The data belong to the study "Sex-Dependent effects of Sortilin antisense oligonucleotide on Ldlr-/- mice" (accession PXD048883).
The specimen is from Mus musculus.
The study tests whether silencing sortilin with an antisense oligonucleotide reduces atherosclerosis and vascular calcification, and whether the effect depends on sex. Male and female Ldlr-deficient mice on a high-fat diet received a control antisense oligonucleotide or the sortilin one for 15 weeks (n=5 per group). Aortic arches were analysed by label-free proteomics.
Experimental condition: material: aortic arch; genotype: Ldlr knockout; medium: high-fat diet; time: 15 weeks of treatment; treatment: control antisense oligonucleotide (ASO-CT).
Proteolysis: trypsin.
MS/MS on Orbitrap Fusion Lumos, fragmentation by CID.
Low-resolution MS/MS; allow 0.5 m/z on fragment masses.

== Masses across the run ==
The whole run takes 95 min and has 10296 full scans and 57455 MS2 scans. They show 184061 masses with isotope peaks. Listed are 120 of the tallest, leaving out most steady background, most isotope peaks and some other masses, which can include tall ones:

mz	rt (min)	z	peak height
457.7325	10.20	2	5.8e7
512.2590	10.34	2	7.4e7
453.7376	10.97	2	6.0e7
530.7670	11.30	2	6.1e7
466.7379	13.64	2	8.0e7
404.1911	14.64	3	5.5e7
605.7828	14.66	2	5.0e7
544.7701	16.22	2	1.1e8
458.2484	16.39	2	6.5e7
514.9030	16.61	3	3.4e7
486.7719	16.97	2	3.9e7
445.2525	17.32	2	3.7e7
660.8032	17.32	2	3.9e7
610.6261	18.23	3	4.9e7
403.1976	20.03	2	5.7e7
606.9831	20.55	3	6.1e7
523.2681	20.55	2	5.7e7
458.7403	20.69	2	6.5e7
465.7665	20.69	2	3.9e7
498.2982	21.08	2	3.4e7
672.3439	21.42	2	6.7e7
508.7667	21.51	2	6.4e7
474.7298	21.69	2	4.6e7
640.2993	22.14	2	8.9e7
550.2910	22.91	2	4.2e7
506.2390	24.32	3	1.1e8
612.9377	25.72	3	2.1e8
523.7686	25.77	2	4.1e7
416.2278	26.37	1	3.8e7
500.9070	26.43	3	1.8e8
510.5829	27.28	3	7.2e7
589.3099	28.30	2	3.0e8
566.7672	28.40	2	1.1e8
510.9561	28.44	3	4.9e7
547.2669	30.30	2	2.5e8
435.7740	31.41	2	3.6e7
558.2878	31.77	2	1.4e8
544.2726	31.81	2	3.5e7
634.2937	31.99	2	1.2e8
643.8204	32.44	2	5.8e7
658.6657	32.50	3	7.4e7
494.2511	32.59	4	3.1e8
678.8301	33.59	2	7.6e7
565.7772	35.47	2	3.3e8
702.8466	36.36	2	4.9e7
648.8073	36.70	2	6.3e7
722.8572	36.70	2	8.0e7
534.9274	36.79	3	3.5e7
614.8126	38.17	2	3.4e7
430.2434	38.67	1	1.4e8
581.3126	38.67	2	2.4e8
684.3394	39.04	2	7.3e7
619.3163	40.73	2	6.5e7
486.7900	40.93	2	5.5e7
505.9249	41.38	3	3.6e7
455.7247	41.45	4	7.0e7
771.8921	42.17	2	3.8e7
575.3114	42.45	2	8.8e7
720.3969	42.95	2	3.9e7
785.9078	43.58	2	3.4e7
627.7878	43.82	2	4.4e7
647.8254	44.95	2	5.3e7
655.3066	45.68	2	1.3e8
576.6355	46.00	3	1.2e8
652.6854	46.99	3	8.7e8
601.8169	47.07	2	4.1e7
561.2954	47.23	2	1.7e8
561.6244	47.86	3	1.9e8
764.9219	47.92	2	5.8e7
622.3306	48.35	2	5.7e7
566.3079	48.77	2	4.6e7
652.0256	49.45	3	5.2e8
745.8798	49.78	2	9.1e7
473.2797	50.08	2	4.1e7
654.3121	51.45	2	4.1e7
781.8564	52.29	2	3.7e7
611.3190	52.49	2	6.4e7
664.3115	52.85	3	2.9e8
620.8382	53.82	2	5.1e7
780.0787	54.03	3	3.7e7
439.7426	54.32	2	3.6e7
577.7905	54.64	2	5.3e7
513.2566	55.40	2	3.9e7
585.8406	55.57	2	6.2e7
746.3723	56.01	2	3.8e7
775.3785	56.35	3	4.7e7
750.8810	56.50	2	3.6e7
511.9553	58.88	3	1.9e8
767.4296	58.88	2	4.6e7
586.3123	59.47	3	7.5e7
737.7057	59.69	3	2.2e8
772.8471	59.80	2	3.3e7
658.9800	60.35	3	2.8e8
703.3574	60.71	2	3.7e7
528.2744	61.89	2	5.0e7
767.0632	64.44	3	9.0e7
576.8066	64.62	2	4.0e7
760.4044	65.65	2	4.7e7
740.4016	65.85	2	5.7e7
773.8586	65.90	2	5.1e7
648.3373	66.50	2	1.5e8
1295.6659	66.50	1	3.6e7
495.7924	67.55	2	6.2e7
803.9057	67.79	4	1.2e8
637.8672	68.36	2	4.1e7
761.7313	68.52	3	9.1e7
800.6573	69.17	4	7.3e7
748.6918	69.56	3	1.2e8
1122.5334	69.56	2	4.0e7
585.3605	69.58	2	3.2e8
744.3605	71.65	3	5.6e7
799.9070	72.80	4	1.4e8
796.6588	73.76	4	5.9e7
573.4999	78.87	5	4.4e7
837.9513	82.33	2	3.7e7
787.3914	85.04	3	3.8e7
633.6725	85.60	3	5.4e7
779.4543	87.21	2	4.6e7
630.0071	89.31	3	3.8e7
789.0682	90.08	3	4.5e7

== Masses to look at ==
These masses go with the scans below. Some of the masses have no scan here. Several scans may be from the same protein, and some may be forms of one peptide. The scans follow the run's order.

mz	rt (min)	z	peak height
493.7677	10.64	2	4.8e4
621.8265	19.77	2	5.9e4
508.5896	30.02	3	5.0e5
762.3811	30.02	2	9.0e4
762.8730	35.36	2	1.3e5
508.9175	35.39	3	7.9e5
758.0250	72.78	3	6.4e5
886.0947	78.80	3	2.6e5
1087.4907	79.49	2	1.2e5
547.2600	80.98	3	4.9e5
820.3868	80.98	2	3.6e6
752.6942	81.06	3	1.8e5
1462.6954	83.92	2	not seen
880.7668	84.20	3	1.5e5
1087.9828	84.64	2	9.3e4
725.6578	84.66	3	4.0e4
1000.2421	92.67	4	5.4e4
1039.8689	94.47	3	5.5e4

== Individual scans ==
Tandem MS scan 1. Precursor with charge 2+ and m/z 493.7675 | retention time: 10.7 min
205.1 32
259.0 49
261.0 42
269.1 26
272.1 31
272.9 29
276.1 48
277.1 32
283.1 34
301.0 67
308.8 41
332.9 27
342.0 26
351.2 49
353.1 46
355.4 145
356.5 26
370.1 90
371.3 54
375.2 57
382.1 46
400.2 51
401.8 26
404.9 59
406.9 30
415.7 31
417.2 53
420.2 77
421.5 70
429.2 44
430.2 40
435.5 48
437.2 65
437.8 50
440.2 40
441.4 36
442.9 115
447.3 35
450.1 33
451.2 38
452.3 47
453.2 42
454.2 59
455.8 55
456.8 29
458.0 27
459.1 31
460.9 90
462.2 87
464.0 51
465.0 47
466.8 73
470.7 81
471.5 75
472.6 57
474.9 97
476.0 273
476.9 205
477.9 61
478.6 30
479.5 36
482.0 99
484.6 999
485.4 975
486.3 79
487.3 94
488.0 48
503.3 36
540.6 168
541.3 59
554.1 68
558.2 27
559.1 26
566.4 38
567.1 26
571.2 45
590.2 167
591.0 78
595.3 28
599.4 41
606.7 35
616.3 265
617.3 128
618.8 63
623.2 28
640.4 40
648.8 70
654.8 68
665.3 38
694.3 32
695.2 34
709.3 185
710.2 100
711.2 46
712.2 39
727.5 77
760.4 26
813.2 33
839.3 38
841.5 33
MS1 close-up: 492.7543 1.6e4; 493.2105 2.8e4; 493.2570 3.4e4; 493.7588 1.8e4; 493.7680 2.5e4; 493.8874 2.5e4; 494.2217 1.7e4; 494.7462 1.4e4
Match: QGGQLQVEK
Conf.: near certain
Alternative assignments: none
From: FYVE and coiled-coil domain-containing protein 1 (Fyco1, Q8VDC1)
Peak labels:
ion	m/z
y2	276.1
y3	375.2
parent-H2O^2	484.6
y4	503.3
b6-NH3	595.3
y5	616.3
y5 13C	617.3

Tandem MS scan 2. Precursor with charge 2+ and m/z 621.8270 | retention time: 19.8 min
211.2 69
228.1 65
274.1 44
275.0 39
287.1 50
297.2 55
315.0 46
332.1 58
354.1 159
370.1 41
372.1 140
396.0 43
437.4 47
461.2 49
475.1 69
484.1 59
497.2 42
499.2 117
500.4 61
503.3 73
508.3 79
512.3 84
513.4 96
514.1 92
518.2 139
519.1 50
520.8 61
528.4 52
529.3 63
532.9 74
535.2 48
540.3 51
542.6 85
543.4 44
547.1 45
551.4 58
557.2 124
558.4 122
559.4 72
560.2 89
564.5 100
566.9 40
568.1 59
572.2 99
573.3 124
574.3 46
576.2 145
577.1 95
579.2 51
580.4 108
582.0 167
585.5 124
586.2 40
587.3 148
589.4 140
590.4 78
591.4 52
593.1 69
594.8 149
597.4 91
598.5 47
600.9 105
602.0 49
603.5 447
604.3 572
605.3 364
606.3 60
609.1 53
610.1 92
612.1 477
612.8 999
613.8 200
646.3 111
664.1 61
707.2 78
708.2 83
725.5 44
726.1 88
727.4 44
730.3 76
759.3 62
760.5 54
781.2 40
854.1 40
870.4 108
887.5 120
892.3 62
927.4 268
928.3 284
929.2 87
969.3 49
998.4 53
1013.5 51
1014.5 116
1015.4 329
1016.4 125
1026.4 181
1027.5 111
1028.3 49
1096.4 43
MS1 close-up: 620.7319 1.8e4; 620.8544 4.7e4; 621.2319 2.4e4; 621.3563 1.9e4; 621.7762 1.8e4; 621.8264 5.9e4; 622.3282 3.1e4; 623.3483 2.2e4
Match: VQQQLQDEVR
Conf.: near certain
Alternative assignments: none
From: Mitotic spindle assembly checkpoint protein MAD1 (Mad1l1, Q9WTX8)
Peak labels:
ion	m/z
b2-NH3	211.2
b2	228.1
y2	274.1
b4	484.1
y4	518.2
y4 13C	519.1
y9^2	572.2
b5-H2O	579.2
b5-NH3	580.4
b5	597.4
b5 13C	598.5
parent-H2O^2	612.8
y5	646.3
b6	725.5
y6	759.3
y7-NH3	870.4
y7	887.5
y8	1015.4
y8 13C	1016.4

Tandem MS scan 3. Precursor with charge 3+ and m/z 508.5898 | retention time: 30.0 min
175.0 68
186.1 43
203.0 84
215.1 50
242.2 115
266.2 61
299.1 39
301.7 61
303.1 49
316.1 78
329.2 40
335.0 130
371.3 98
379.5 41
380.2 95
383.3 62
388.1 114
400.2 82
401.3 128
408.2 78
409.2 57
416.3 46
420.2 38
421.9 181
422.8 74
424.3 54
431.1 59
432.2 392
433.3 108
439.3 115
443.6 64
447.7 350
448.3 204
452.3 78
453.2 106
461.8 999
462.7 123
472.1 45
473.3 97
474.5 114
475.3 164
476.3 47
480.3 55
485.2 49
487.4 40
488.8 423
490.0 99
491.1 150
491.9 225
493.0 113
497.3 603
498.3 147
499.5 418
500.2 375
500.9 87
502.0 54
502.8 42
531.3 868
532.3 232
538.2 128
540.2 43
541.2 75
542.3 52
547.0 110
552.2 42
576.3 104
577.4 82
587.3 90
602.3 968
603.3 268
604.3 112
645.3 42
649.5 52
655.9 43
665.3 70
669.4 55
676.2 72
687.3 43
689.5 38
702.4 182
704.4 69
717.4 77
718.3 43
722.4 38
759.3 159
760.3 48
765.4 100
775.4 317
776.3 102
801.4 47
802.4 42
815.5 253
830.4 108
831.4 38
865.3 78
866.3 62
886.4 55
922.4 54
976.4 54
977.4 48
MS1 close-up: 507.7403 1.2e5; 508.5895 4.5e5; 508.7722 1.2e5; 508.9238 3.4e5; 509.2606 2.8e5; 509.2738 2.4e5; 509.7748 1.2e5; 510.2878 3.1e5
Match: KLENC(cam)NYAVDLGK
Conf.: near certain
Alternative assignments: none
From: Plastin-2 (Lcp1, Q61233)
Peak labels:
ion	m/z
b2	242.2
y6^2	301.7
b3	371.3
b6^2	380.2
y7^2	383.3
y4	432.2
y4 13C	433.3
b7^2	461.8
b4	485.2
b8^2	497.3
y5	531.3
y5 13C	532.3
b9^2	547.0
y6	602.3
y6 13C	603.3
b5	645.3
b6	759.3
b6 13C	760.3
y7	765.4
b7	922.4

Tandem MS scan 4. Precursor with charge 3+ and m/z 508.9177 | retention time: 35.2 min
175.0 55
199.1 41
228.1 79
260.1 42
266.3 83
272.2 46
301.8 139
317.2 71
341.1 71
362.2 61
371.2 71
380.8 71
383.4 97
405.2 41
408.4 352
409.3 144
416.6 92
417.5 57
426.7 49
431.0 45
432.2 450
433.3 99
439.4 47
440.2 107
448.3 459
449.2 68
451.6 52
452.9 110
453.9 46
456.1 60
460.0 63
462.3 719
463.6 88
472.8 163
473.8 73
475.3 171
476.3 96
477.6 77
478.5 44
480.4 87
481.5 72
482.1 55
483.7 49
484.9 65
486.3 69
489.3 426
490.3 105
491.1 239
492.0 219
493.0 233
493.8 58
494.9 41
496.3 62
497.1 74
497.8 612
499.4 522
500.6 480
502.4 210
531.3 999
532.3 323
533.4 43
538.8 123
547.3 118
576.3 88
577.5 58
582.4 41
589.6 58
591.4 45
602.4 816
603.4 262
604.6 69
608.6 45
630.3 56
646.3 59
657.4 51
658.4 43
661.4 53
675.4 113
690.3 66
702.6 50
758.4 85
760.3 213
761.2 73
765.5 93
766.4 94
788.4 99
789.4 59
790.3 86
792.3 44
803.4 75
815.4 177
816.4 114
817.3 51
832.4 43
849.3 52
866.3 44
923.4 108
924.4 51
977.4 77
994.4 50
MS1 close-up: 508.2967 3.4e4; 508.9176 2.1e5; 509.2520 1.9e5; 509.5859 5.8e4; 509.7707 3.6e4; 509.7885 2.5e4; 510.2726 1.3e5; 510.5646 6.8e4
Compared with scan 3, the neutral mass is about 0.98 Da heavier. The peaks in common include scan 3's b3, b9^2, y4, y5, y6, y6^2, y7 and y7^2.
Match: KLEN(deam)C(cam)NYAVDLGK
Conf.: very likely
Alternative assignments: none
From: Plastin-2 (Lcp1, Q61233)
Peak labels:
ion	m/z
y5^2	266.3
y6^2	301.8
y3	317.2
b3	371.2
y7^2	383.4
y4	432.2
y4 13C	433.3
y8^2	440.2
b7^2	462.3
b4	486.3
b8^2	497.8
y5	531.3
y5 13C	532.3
b9^2	547.3
y6	602.4
y6 13C	603.4
b5	646.3
b6	760.3
b6 13C	761.2
y7	765.5
b7	923.4
b7 13C	924.4
b8	994.4

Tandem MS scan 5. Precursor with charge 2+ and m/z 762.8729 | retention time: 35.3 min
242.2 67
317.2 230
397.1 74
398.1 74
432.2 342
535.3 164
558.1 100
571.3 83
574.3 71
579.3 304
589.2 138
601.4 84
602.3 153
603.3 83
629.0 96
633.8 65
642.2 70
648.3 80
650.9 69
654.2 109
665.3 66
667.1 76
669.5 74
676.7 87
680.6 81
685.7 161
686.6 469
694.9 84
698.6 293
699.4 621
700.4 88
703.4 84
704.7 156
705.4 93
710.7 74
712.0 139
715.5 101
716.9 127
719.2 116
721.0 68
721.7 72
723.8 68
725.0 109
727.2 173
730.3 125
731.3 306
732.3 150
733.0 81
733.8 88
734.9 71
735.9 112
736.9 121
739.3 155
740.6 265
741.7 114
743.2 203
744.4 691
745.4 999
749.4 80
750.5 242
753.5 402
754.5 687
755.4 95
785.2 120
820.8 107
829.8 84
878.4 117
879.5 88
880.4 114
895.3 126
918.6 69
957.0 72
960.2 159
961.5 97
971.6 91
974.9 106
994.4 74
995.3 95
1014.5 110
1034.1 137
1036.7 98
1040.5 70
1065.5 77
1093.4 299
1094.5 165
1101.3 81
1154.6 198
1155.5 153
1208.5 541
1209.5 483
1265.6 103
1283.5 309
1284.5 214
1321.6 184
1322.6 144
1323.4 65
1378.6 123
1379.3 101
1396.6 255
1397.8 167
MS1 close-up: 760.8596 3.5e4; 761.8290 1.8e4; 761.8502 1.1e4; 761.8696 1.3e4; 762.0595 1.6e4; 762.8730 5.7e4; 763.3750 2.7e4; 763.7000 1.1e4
The same neutral mass as scan 4, at another charge and at about the same time. A modification may sit on another residue here, which would move the fragments between the two sites. Recurring here: scan 4's b8, y3, y4 and y6.
Match: KLENC(cam)N(deam)YAVDLGK
Conf.: likely
Alternative assignments: KLEN(deam)C(cam)NYAVDLGK [long shot]
The site of the modification is ambiguous.
From: Plastin-2 (Lcp1, Q61233)
Peak labels under the best match:
ion	m/z
b2	242.2
y3	317.2
y4	432.2
y6	602.3
y11^2	642.2
b6-NH3	743.2
parent-H2O^2	753.5
y8	880.4
b8	994.4
y9	1040.5
a9	1065.5
b9	1093.4
b9 13C	1094.5
y10	1154.6
y10 13C	1155.5
b10	1208.5
b10 13C	1209.5
y11	1283.5
y11 13C	1284.5
b11	1321.6
b11 13C	1322.6
b12	1378.6
y12	1396.6

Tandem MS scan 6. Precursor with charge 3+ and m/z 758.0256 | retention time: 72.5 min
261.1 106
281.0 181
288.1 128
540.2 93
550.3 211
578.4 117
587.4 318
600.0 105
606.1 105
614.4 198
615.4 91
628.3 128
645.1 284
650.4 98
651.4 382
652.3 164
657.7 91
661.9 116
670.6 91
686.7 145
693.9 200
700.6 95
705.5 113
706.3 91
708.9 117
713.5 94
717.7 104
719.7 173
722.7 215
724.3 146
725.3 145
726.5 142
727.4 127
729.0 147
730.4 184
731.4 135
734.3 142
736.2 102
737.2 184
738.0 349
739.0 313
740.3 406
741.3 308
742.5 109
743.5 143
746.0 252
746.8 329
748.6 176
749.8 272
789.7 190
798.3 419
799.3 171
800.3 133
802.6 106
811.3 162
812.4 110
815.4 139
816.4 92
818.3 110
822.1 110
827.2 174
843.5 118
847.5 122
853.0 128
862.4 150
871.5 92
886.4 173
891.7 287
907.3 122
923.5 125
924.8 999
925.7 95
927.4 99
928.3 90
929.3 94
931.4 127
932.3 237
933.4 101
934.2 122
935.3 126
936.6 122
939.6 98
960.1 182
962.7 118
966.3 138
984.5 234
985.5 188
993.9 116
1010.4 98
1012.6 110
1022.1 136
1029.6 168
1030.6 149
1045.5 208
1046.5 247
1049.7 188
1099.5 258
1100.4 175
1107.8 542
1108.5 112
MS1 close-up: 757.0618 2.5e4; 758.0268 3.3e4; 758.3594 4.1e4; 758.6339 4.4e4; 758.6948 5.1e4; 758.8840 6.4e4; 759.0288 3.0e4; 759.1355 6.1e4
Match: C(cam)SVIRDSLLQ(deam)DGEFTM(ox)DLR
Conf.: toss-up
Alternative assignments: C(cam)SVIR(cit)DSLLQDGEFTM(ox)DLR [long shot]
The site of the modification is ambiguous.
From: Profilin-1 (Pfn1, P62962), if the peptide is right
Peak labels under the best match:
ion	m/z
y2	288.1
y4	550.3
b10^2	587.4
b11^2	645.1
y5	651.4
y5 13C	652.3
b13^2	738.0
y6	798.3
y6 13C	799.3
b7	818.3
y7	927.4
b8	931.4
y8	984.5
b18^2	1049.7
y9	1099.5
y9 13C	1100.4

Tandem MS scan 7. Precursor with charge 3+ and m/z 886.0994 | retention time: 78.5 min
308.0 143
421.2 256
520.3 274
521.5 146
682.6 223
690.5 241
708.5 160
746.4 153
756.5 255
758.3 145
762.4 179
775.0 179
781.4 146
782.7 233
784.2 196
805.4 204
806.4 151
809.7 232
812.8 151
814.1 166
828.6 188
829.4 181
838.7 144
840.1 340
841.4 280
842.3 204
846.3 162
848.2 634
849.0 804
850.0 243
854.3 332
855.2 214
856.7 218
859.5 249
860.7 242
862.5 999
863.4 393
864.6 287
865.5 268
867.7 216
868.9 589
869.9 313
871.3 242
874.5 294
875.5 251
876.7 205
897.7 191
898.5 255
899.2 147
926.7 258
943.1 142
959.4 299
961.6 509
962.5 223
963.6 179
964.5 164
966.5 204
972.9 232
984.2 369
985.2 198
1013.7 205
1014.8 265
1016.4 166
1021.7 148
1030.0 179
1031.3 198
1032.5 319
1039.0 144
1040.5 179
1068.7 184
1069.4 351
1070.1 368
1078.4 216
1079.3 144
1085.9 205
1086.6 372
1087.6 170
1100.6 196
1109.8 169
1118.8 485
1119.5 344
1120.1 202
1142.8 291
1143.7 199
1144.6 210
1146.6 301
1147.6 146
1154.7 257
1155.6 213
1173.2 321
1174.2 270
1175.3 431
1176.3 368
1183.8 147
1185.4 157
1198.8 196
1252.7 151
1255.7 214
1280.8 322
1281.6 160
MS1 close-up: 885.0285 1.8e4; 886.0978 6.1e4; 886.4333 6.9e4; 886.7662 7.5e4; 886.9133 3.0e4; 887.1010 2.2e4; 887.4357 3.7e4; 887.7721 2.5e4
Match: no confident match

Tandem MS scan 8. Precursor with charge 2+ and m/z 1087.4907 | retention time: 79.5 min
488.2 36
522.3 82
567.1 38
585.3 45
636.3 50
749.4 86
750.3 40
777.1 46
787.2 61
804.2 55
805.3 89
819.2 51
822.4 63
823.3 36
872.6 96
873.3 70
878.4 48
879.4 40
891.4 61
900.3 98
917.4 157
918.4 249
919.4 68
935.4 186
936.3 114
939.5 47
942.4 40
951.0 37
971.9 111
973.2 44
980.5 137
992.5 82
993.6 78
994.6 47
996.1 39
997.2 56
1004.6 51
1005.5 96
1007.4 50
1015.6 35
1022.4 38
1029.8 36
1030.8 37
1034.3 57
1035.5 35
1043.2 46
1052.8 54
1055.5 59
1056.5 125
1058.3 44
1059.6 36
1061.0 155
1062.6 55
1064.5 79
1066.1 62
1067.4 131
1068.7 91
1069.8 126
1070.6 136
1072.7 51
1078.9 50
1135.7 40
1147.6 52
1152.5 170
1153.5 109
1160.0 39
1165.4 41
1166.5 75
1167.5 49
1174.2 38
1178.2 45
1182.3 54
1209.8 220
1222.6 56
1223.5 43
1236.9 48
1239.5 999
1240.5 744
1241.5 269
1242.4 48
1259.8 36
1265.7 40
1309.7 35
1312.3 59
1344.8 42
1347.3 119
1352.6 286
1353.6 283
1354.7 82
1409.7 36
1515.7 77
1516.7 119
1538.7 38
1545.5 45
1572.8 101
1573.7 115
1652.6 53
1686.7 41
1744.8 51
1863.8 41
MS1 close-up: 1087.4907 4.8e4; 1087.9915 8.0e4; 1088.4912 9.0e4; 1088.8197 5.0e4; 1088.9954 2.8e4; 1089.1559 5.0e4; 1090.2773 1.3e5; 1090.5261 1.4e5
Match: VDTDGNGYISC(cam)NELNDLFK
Conf.: near certain
Alternative assignments: none
From: Plastin-2 (Lcp1, Q61233)
Peak labels:
ion	m/z
b5	488.2
y4	522.3
b6-NH3	585.3
y5	636.3
y6	749.4
y6 13C	750.3
b8-H2O	804.2
b8-NH3	805.3
b8	822.4
b8 13C	823.3
y15^2	872.6
y7	878.4
b9-H2O	917.4
b9-NH3	918.4
b9-NH3 13C	919.4
b9	935.4
b9 13C	936.3
y17^2	980.5
y8	992.5
b10	1022.4
y9	1152.5
y9 13C	1153.5
b11-NH3	1165.4
y10-NH3	1222.6
y10-NH3 13C	1223.5
y10	1239.5
y10 13C	1240.5
y11	1352.6
y11 13C	1353.6
y12	1515.7
b14	1538.7
y13	1572.8
y13 13C	1573.7
b15	1652.6
y14	1686.7
b17-NH3	1863.8

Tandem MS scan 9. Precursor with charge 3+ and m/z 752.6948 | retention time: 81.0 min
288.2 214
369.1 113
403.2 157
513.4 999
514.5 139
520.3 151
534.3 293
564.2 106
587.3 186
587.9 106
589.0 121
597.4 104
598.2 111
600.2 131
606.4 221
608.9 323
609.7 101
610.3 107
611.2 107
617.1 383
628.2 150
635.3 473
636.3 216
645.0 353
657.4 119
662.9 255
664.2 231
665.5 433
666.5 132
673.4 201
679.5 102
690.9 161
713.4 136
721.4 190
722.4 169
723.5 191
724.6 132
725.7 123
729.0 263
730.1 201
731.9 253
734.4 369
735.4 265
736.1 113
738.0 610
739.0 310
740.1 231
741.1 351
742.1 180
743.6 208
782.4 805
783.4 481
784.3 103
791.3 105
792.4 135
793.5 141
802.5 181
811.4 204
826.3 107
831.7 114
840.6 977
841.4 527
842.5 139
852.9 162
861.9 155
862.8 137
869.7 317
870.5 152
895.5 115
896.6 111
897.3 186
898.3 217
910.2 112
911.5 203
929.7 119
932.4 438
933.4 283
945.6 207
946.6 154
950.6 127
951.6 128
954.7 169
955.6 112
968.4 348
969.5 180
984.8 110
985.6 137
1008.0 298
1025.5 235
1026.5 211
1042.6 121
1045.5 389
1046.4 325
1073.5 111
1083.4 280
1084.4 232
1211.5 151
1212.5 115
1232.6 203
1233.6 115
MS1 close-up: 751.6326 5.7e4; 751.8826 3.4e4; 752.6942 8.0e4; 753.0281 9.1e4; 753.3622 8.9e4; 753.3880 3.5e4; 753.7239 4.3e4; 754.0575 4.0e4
Match: C(cam)SVIR(cit)DSLLQDGEFTMDLR
Conf.: likely
Alternative assignments: none
From: Profilin-1 (Pfn1, P62962), if the peptide is right
Peak labels:
ion	m/z
y2	288.2
y3	403.2
y4	534.3
b10^2	587.3
y10^2	606.4
y5	635.3
y5 13C	636.3
b11^2	645.0
y11^2	662.9
b12^2	673.4
b13^2	738.0
y6	782.4
y6 13C	783.4
b14^2 or y14-H2O^2	811.4
b15^2	861.9
y7	911.5
b8	932.4
b8 13C	933.4
y8	968.4
y8 13C	969.5
b17^2	984.8
b9	1045.5
b9 13C	1046.4
y9	1083.4
y9 13C	1084.4
y10	1211.5
y10 13C	1212.5

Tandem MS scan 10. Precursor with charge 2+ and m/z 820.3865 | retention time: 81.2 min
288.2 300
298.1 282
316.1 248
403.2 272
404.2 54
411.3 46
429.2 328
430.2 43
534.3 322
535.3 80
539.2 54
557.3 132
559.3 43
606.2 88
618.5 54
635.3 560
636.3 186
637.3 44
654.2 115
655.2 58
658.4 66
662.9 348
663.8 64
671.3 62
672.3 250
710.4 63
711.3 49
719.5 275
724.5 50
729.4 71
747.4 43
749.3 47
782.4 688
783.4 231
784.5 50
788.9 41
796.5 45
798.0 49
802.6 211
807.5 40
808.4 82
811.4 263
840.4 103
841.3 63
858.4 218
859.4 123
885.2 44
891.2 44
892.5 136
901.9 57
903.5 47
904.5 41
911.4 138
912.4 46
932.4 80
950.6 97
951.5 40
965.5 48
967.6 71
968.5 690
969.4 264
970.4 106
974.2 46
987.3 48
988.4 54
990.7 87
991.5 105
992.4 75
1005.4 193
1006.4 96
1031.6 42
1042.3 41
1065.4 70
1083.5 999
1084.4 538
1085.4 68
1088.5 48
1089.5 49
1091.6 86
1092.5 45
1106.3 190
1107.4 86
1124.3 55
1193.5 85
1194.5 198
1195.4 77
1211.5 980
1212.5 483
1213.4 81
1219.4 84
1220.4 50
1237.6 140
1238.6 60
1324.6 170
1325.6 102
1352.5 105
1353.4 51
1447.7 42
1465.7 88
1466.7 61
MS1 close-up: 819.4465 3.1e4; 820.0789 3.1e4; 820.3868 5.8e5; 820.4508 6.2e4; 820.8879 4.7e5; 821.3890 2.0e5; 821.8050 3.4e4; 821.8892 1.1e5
Match: DSLLQDGEFTMDLR
Conf.: near certain
Alternative assignments: none
From: Profilin-1 (Pfn1, P62962)
Peak labels:
ion	m/z
y2 or a3	288.2
b3-H2O	298.1
b3	316.1
y3	403.2
y3 13C	404.2
b4-H2O	411.3
b4	429.2
b4 13C	430.2
y4	534.3
y4 13C	535.3
b5-H2O	539.2
b5	557.3
y10^2	606.2
y5	635.3
y5 13C	636.3
b6-H2O	654.2
y11^2	662.9
b6	672.3
y12^2	719.5
b7	729.4
y6	782.4
y6 13C	783.4
parent-H2O^2	811.4
b8-H2O	840.4
b8	858.4
b8 13C	859.4
y7	911.4
y7 13C	912.4
y8	968.5
y8 13C	969.4
b9-NH3	988.4
b9	1005.4
b9 13C	1006.4
y9-H2O	1065.4
y9	1083.5
y9 13C	1084.4
b10-H2O	1088.5
b10-NH3	1089.5
b10	1106.3
b10 13C	1107.4
y10-H2O	1193.5
y10-NH3	1194.5
y10-NH3 13C	1195.4
y10	1211.5
y10 13C	1212.5
b11-H2O	1219.4
b11	1237.6
b11 13C	1238.6
y11	1324.6
y11 13C	1325.6
b12	1352.5
b12 13C	1353.4
b13-H2O	1447.7
b13	1465.7
b13 13C	1466.7

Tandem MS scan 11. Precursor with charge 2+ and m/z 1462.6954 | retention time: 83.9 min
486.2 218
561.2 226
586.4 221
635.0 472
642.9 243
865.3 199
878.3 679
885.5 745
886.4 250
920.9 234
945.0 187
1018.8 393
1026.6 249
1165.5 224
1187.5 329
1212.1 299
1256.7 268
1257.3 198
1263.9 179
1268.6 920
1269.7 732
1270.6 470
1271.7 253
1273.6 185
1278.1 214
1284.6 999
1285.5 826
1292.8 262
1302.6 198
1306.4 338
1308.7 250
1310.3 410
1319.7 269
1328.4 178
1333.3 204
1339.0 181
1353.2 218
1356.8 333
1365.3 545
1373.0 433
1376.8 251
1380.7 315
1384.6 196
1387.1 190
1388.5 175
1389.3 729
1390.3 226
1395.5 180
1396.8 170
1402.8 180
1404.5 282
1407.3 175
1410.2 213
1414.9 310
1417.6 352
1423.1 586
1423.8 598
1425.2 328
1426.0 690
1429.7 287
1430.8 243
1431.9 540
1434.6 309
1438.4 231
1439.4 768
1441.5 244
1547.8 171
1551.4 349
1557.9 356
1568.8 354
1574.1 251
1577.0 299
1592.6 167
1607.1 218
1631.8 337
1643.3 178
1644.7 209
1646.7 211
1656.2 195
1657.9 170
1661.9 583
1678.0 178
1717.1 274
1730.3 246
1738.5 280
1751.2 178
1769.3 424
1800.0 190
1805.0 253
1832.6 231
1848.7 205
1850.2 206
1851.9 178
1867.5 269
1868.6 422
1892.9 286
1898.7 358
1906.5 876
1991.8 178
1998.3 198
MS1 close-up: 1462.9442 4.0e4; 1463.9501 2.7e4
Match: WQEAN(deam)QKIQELQASQDERAEHEQK
Conf.: long shot
Alternative assignments: WQEANQ(deam)KIQELQASQDERAEHEQK [long shot]; WQ(deam)EANQKIQELQASQDERAEHEQK [long shot]; WQEANQKIQ(deam)ELQASQDERAEHEQK [long shot]
The site of the modification is ambiguous.
From: Mitotic spindle assembly checkpoint protein MAD1 (Mad1l1, Q9WTX8), if the peptide is right
Peak labels under the best match:
ion	m/z
y8	1026.6
b10	1256.7
y11	1356.8
b13	1568.8

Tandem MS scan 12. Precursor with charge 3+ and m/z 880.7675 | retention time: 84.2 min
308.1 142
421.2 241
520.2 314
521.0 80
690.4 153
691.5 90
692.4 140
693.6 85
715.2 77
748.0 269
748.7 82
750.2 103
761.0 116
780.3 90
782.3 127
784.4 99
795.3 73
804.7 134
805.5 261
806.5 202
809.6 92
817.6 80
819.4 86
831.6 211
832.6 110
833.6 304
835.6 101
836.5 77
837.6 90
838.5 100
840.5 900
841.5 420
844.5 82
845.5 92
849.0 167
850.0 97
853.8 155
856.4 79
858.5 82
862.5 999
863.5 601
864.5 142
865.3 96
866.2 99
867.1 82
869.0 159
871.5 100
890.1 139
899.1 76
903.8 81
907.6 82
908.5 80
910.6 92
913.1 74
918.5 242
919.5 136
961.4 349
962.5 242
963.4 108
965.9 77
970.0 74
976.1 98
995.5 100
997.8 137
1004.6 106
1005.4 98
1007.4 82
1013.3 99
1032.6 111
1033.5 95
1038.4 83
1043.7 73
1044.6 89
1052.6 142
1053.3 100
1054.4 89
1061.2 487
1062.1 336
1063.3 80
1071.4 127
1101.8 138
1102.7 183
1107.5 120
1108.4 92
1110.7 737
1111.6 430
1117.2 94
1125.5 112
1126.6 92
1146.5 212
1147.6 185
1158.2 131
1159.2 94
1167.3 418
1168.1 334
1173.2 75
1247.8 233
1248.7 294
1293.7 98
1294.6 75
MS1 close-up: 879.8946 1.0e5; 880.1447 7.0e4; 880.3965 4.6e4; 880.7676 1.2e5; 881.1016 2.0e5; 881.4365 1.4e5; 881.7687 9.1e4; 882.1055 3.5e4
Match: unassigned

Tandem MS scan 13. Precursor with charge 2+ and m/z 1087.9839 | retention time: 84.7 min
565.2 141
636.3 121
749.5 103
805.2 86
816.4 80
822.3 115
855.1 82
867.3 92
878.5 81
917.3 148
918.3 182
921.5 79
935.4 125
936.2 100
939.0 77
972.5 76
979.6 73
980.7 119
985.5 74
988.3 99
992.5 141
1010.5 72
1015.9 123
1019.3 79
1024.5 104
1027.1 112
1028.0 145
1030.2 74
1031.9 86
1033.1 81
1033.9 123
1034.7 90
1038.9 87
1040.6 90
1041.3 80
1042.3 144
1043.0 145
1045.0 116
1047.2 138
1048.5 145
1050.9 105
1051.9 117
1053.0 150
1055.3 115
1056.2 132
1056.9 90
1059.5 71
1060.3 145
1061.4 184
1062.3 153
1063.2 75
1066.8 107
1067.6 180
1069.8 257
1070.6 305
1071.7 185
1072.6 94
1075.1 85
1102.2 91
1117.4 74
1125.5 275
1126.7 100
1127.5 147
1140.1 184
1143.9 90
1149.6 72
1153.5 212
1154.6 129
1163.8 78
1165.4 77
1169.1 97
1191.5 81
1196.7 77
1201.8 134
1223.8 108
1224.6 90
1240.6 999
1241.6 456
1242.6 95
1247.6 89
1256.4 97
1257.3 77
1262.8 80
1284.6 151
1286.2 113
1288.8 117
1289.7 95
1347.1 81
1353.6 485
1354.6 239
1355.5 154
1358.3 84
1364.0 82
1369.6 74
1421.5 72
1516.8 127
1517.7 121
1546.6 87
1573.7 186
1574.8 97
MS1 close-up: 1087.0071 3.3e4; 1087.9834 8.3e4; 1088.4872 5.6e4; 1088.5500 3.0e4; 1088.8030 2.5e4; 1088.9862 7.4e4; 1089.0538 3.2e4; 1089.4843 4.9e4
Relative to scan 8, this peptide measures about 0.99 Da heavier. The peaks in common include that scan's b8, b9, y5, y6 and y7.
Match: VDTDGNGYISC(cam)N(deam)ELNDLFK
Conf.: near certain
Alternative assignments: none
From: Plastin-2 (Lcp1, Q61233)
Peak labels:
ion	m/z
y5	636.3
y6	749.5
b8-NH3	805.2
b8	822.3
y7	878.5
b9-H2O	917.3
b9-NH3	918.3
y16-H2O^2	921.5
b9	935.4
y9	1153.5
y9 13C	1154.6
b11-NH3	1165.4
y10	1240.6
y10 13C	1241.6
y11	1353.6
y11 13C	1354.6
y12	1516.8
y12 13C	1517.7
y13	1573.7
y13 13C	1574.8

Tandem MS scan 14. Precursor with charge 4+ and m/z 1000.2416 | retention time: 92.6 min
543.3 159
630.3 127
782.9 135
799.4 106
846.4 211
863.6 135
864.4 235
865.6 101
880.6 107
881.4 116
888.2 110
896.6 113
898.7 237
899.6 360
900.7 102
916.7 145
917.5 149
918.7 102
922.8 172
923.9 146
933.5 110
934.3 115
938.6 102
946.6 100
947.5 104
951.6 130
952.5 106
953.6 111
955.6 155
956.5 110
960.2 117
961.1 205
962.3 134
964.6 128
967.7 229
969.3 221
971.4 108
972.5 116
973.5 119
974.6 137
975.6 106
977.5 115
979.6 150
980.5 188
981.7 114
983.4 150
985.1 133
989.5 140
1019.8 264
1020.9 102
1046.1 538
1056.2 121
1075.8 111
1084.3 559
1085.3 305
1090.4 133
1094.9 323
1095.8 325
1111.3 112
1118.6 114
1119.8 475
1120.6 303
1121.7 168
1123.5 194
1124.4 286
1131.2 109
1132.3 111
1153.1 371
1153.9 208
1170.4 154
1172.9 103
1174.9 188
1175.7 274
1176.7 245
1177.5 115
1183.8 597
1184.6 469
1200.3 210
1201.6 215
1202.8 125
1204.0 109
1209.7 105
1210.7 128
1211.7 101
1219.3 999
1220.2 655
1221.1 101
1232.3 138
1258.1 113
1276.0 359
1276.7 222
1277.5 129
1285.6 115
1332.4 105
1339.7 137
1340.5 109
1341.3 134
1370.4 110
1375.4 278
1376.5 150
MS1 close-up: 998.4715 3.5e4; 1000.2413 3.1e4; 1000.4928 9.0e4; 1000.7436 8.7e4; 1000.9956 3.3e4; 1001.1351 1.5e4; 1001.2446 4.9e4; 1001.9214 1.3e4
Match: AAEEAASSFSGLQAQLAQAEQLAQSLQETAHQEQDALK
Conf.: near certain
Alternative assignments: none
From: FYVE and coiled-coil domain-containing protein 1 (Fyco1, Q8VDC1)
Peak labels:
ion	m/z
b6	543.3
b7	630.3
b9-H2O	846.4
b9	864.4
b9 13C	865.6
b19^2	916.7
y19^2	1084.3
y30^3	1094.9
y20^2	1119.8
y21^2	1183.8
y22^2	1219.3
y23^2	1276.0
y24^2	1339.7
y25^2	1375.4

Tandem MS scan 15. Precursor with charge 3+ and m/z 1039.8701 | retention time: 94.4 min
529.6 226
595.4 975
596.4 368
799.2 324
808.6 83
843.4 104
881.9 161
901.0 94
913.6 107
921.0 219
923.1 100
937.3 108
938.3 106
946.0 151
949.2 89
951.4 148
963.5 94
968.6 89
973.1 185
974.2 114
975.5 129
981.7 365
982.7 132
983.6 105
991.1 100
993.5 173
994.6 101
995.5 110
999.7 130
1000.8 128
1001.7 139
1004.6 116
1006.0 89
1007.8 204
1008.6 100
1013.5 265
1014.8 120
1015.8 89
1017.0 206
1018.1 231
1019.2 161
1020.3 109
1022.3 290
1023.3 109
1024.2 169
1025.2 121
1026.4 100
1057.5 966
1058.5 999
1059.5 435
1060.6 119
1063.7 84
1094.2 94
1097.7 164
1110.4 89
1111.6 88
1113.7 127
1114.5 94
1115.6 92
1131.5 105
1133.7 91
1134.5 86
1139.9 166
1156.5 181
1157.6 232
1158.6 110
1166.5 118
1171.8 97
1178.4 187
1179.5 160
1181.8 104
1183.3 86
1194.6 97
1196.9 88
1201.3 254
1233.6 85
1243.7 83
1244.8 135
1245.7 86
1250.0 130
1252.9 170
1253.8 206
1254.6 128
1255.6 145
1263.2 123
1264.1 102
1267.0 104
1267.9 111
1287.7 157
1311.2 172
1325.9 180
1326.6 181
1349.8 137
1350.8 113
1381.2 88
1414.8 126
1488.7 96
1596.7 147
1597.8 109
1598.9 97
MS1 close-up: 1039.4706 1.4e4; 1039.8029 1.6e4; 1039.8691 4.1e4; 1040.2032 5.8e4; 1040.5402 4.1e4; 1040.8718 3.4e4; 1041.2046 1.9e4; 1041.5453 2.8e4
Match: AVLTIDETGTEAAAATVFEAVPM(ox)SMPPILR
Conf.: toss-up
Alternative assignments: AVLTIDETGTEAAAATVFEAVPMSM(ox)PPILR [long shot]
The site of the modification is ambiguous.
From: Alpha-1-antitrypsin 1-2 (Serpina1b, P22599)
Peak labels under the best match:
ion	m/z
y5	595.4
y5 13C	596.4
b17-H2O^2	799.2
b8	843.4
b19^2	946.0
b20^2	981.7
y9	1057.5
y10	1156.5
b15	1414.8

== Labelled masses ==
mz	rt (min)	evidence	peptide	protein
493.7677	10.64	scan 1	QGGQLQVEK	Fyco1
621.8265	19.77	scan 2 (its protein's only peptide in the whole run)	VQQQLQDEVR	Mad1l1 (rests on one peptide)
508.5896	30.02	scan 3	KLENC(cam)NYAVDLGK	Lcp1
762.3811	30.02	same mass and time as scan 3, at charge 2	KLENC(cam)NYAVDLGK	Lcp1
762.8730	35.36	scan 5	KLENC(cam)N(deam)YAVDLGK (site uncertain)	Lcp1
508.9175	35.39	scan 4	KLEN(deam)C(cam)NYAVDLGK	Lcp1
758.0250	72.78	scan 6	C(cam)SVIRDSLLQ(deam)DGEFTM(ox)DLR (uncertain)	Pfn1, if the peptide is right
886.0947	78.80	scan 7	no label	-
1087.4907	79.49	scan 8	VDTDGNGYISC(cam)NELNDLFK	Lcp1
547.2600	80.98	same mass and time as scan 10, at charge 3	DSLLQDGEFTMDLR	Pfn1
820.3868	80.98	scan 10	DSLLQDGEFTMDLR	Pfn1
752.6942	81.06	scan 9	C(cam)SVIR(cit)DSLLQDGEFTMDLR (uncertain)	Pfn1, if the peptide is right
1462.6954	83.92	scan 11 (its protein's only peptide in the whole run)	WQEAN(deam)QKIQELQASQDERAEHEQK (only a guess)	Mad1l1, if the peptide is right (rests on one peptide)
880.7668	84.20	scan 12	no label	-
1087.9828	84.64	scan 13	VDTDGNGYISC(cam)N(deam)ELNDLFK	Lcp1
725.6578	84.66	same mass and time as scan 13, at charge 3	VDTDGNGYISC(cam)N(deam)ELNDLFK	Lcp1
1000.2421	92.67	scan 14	AAEEAASSFSGLQAQLAQAEQLAQSLQETAHQEQDALK	Fyco1
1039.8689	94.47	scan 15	AVLTIDETGTEAAAATVFEAVPM(ox)SMPPILR (site uncertain)	Serpina1b

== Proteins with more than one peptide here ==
- Scans 1 and 14: 2 peptides of FYVE and coiled-coil domain-containing protein 1 (Fyco1, Q8VDC1). These scans cover residues 270-278 and 926-963 of its 1437 residues.
- Scans 3, 4, 5, 8 and 13: 2 peptides of Plastin-2 (Lcp1, Q61233). These scans cover residues 21-39 and 456-468 of its 627 residues.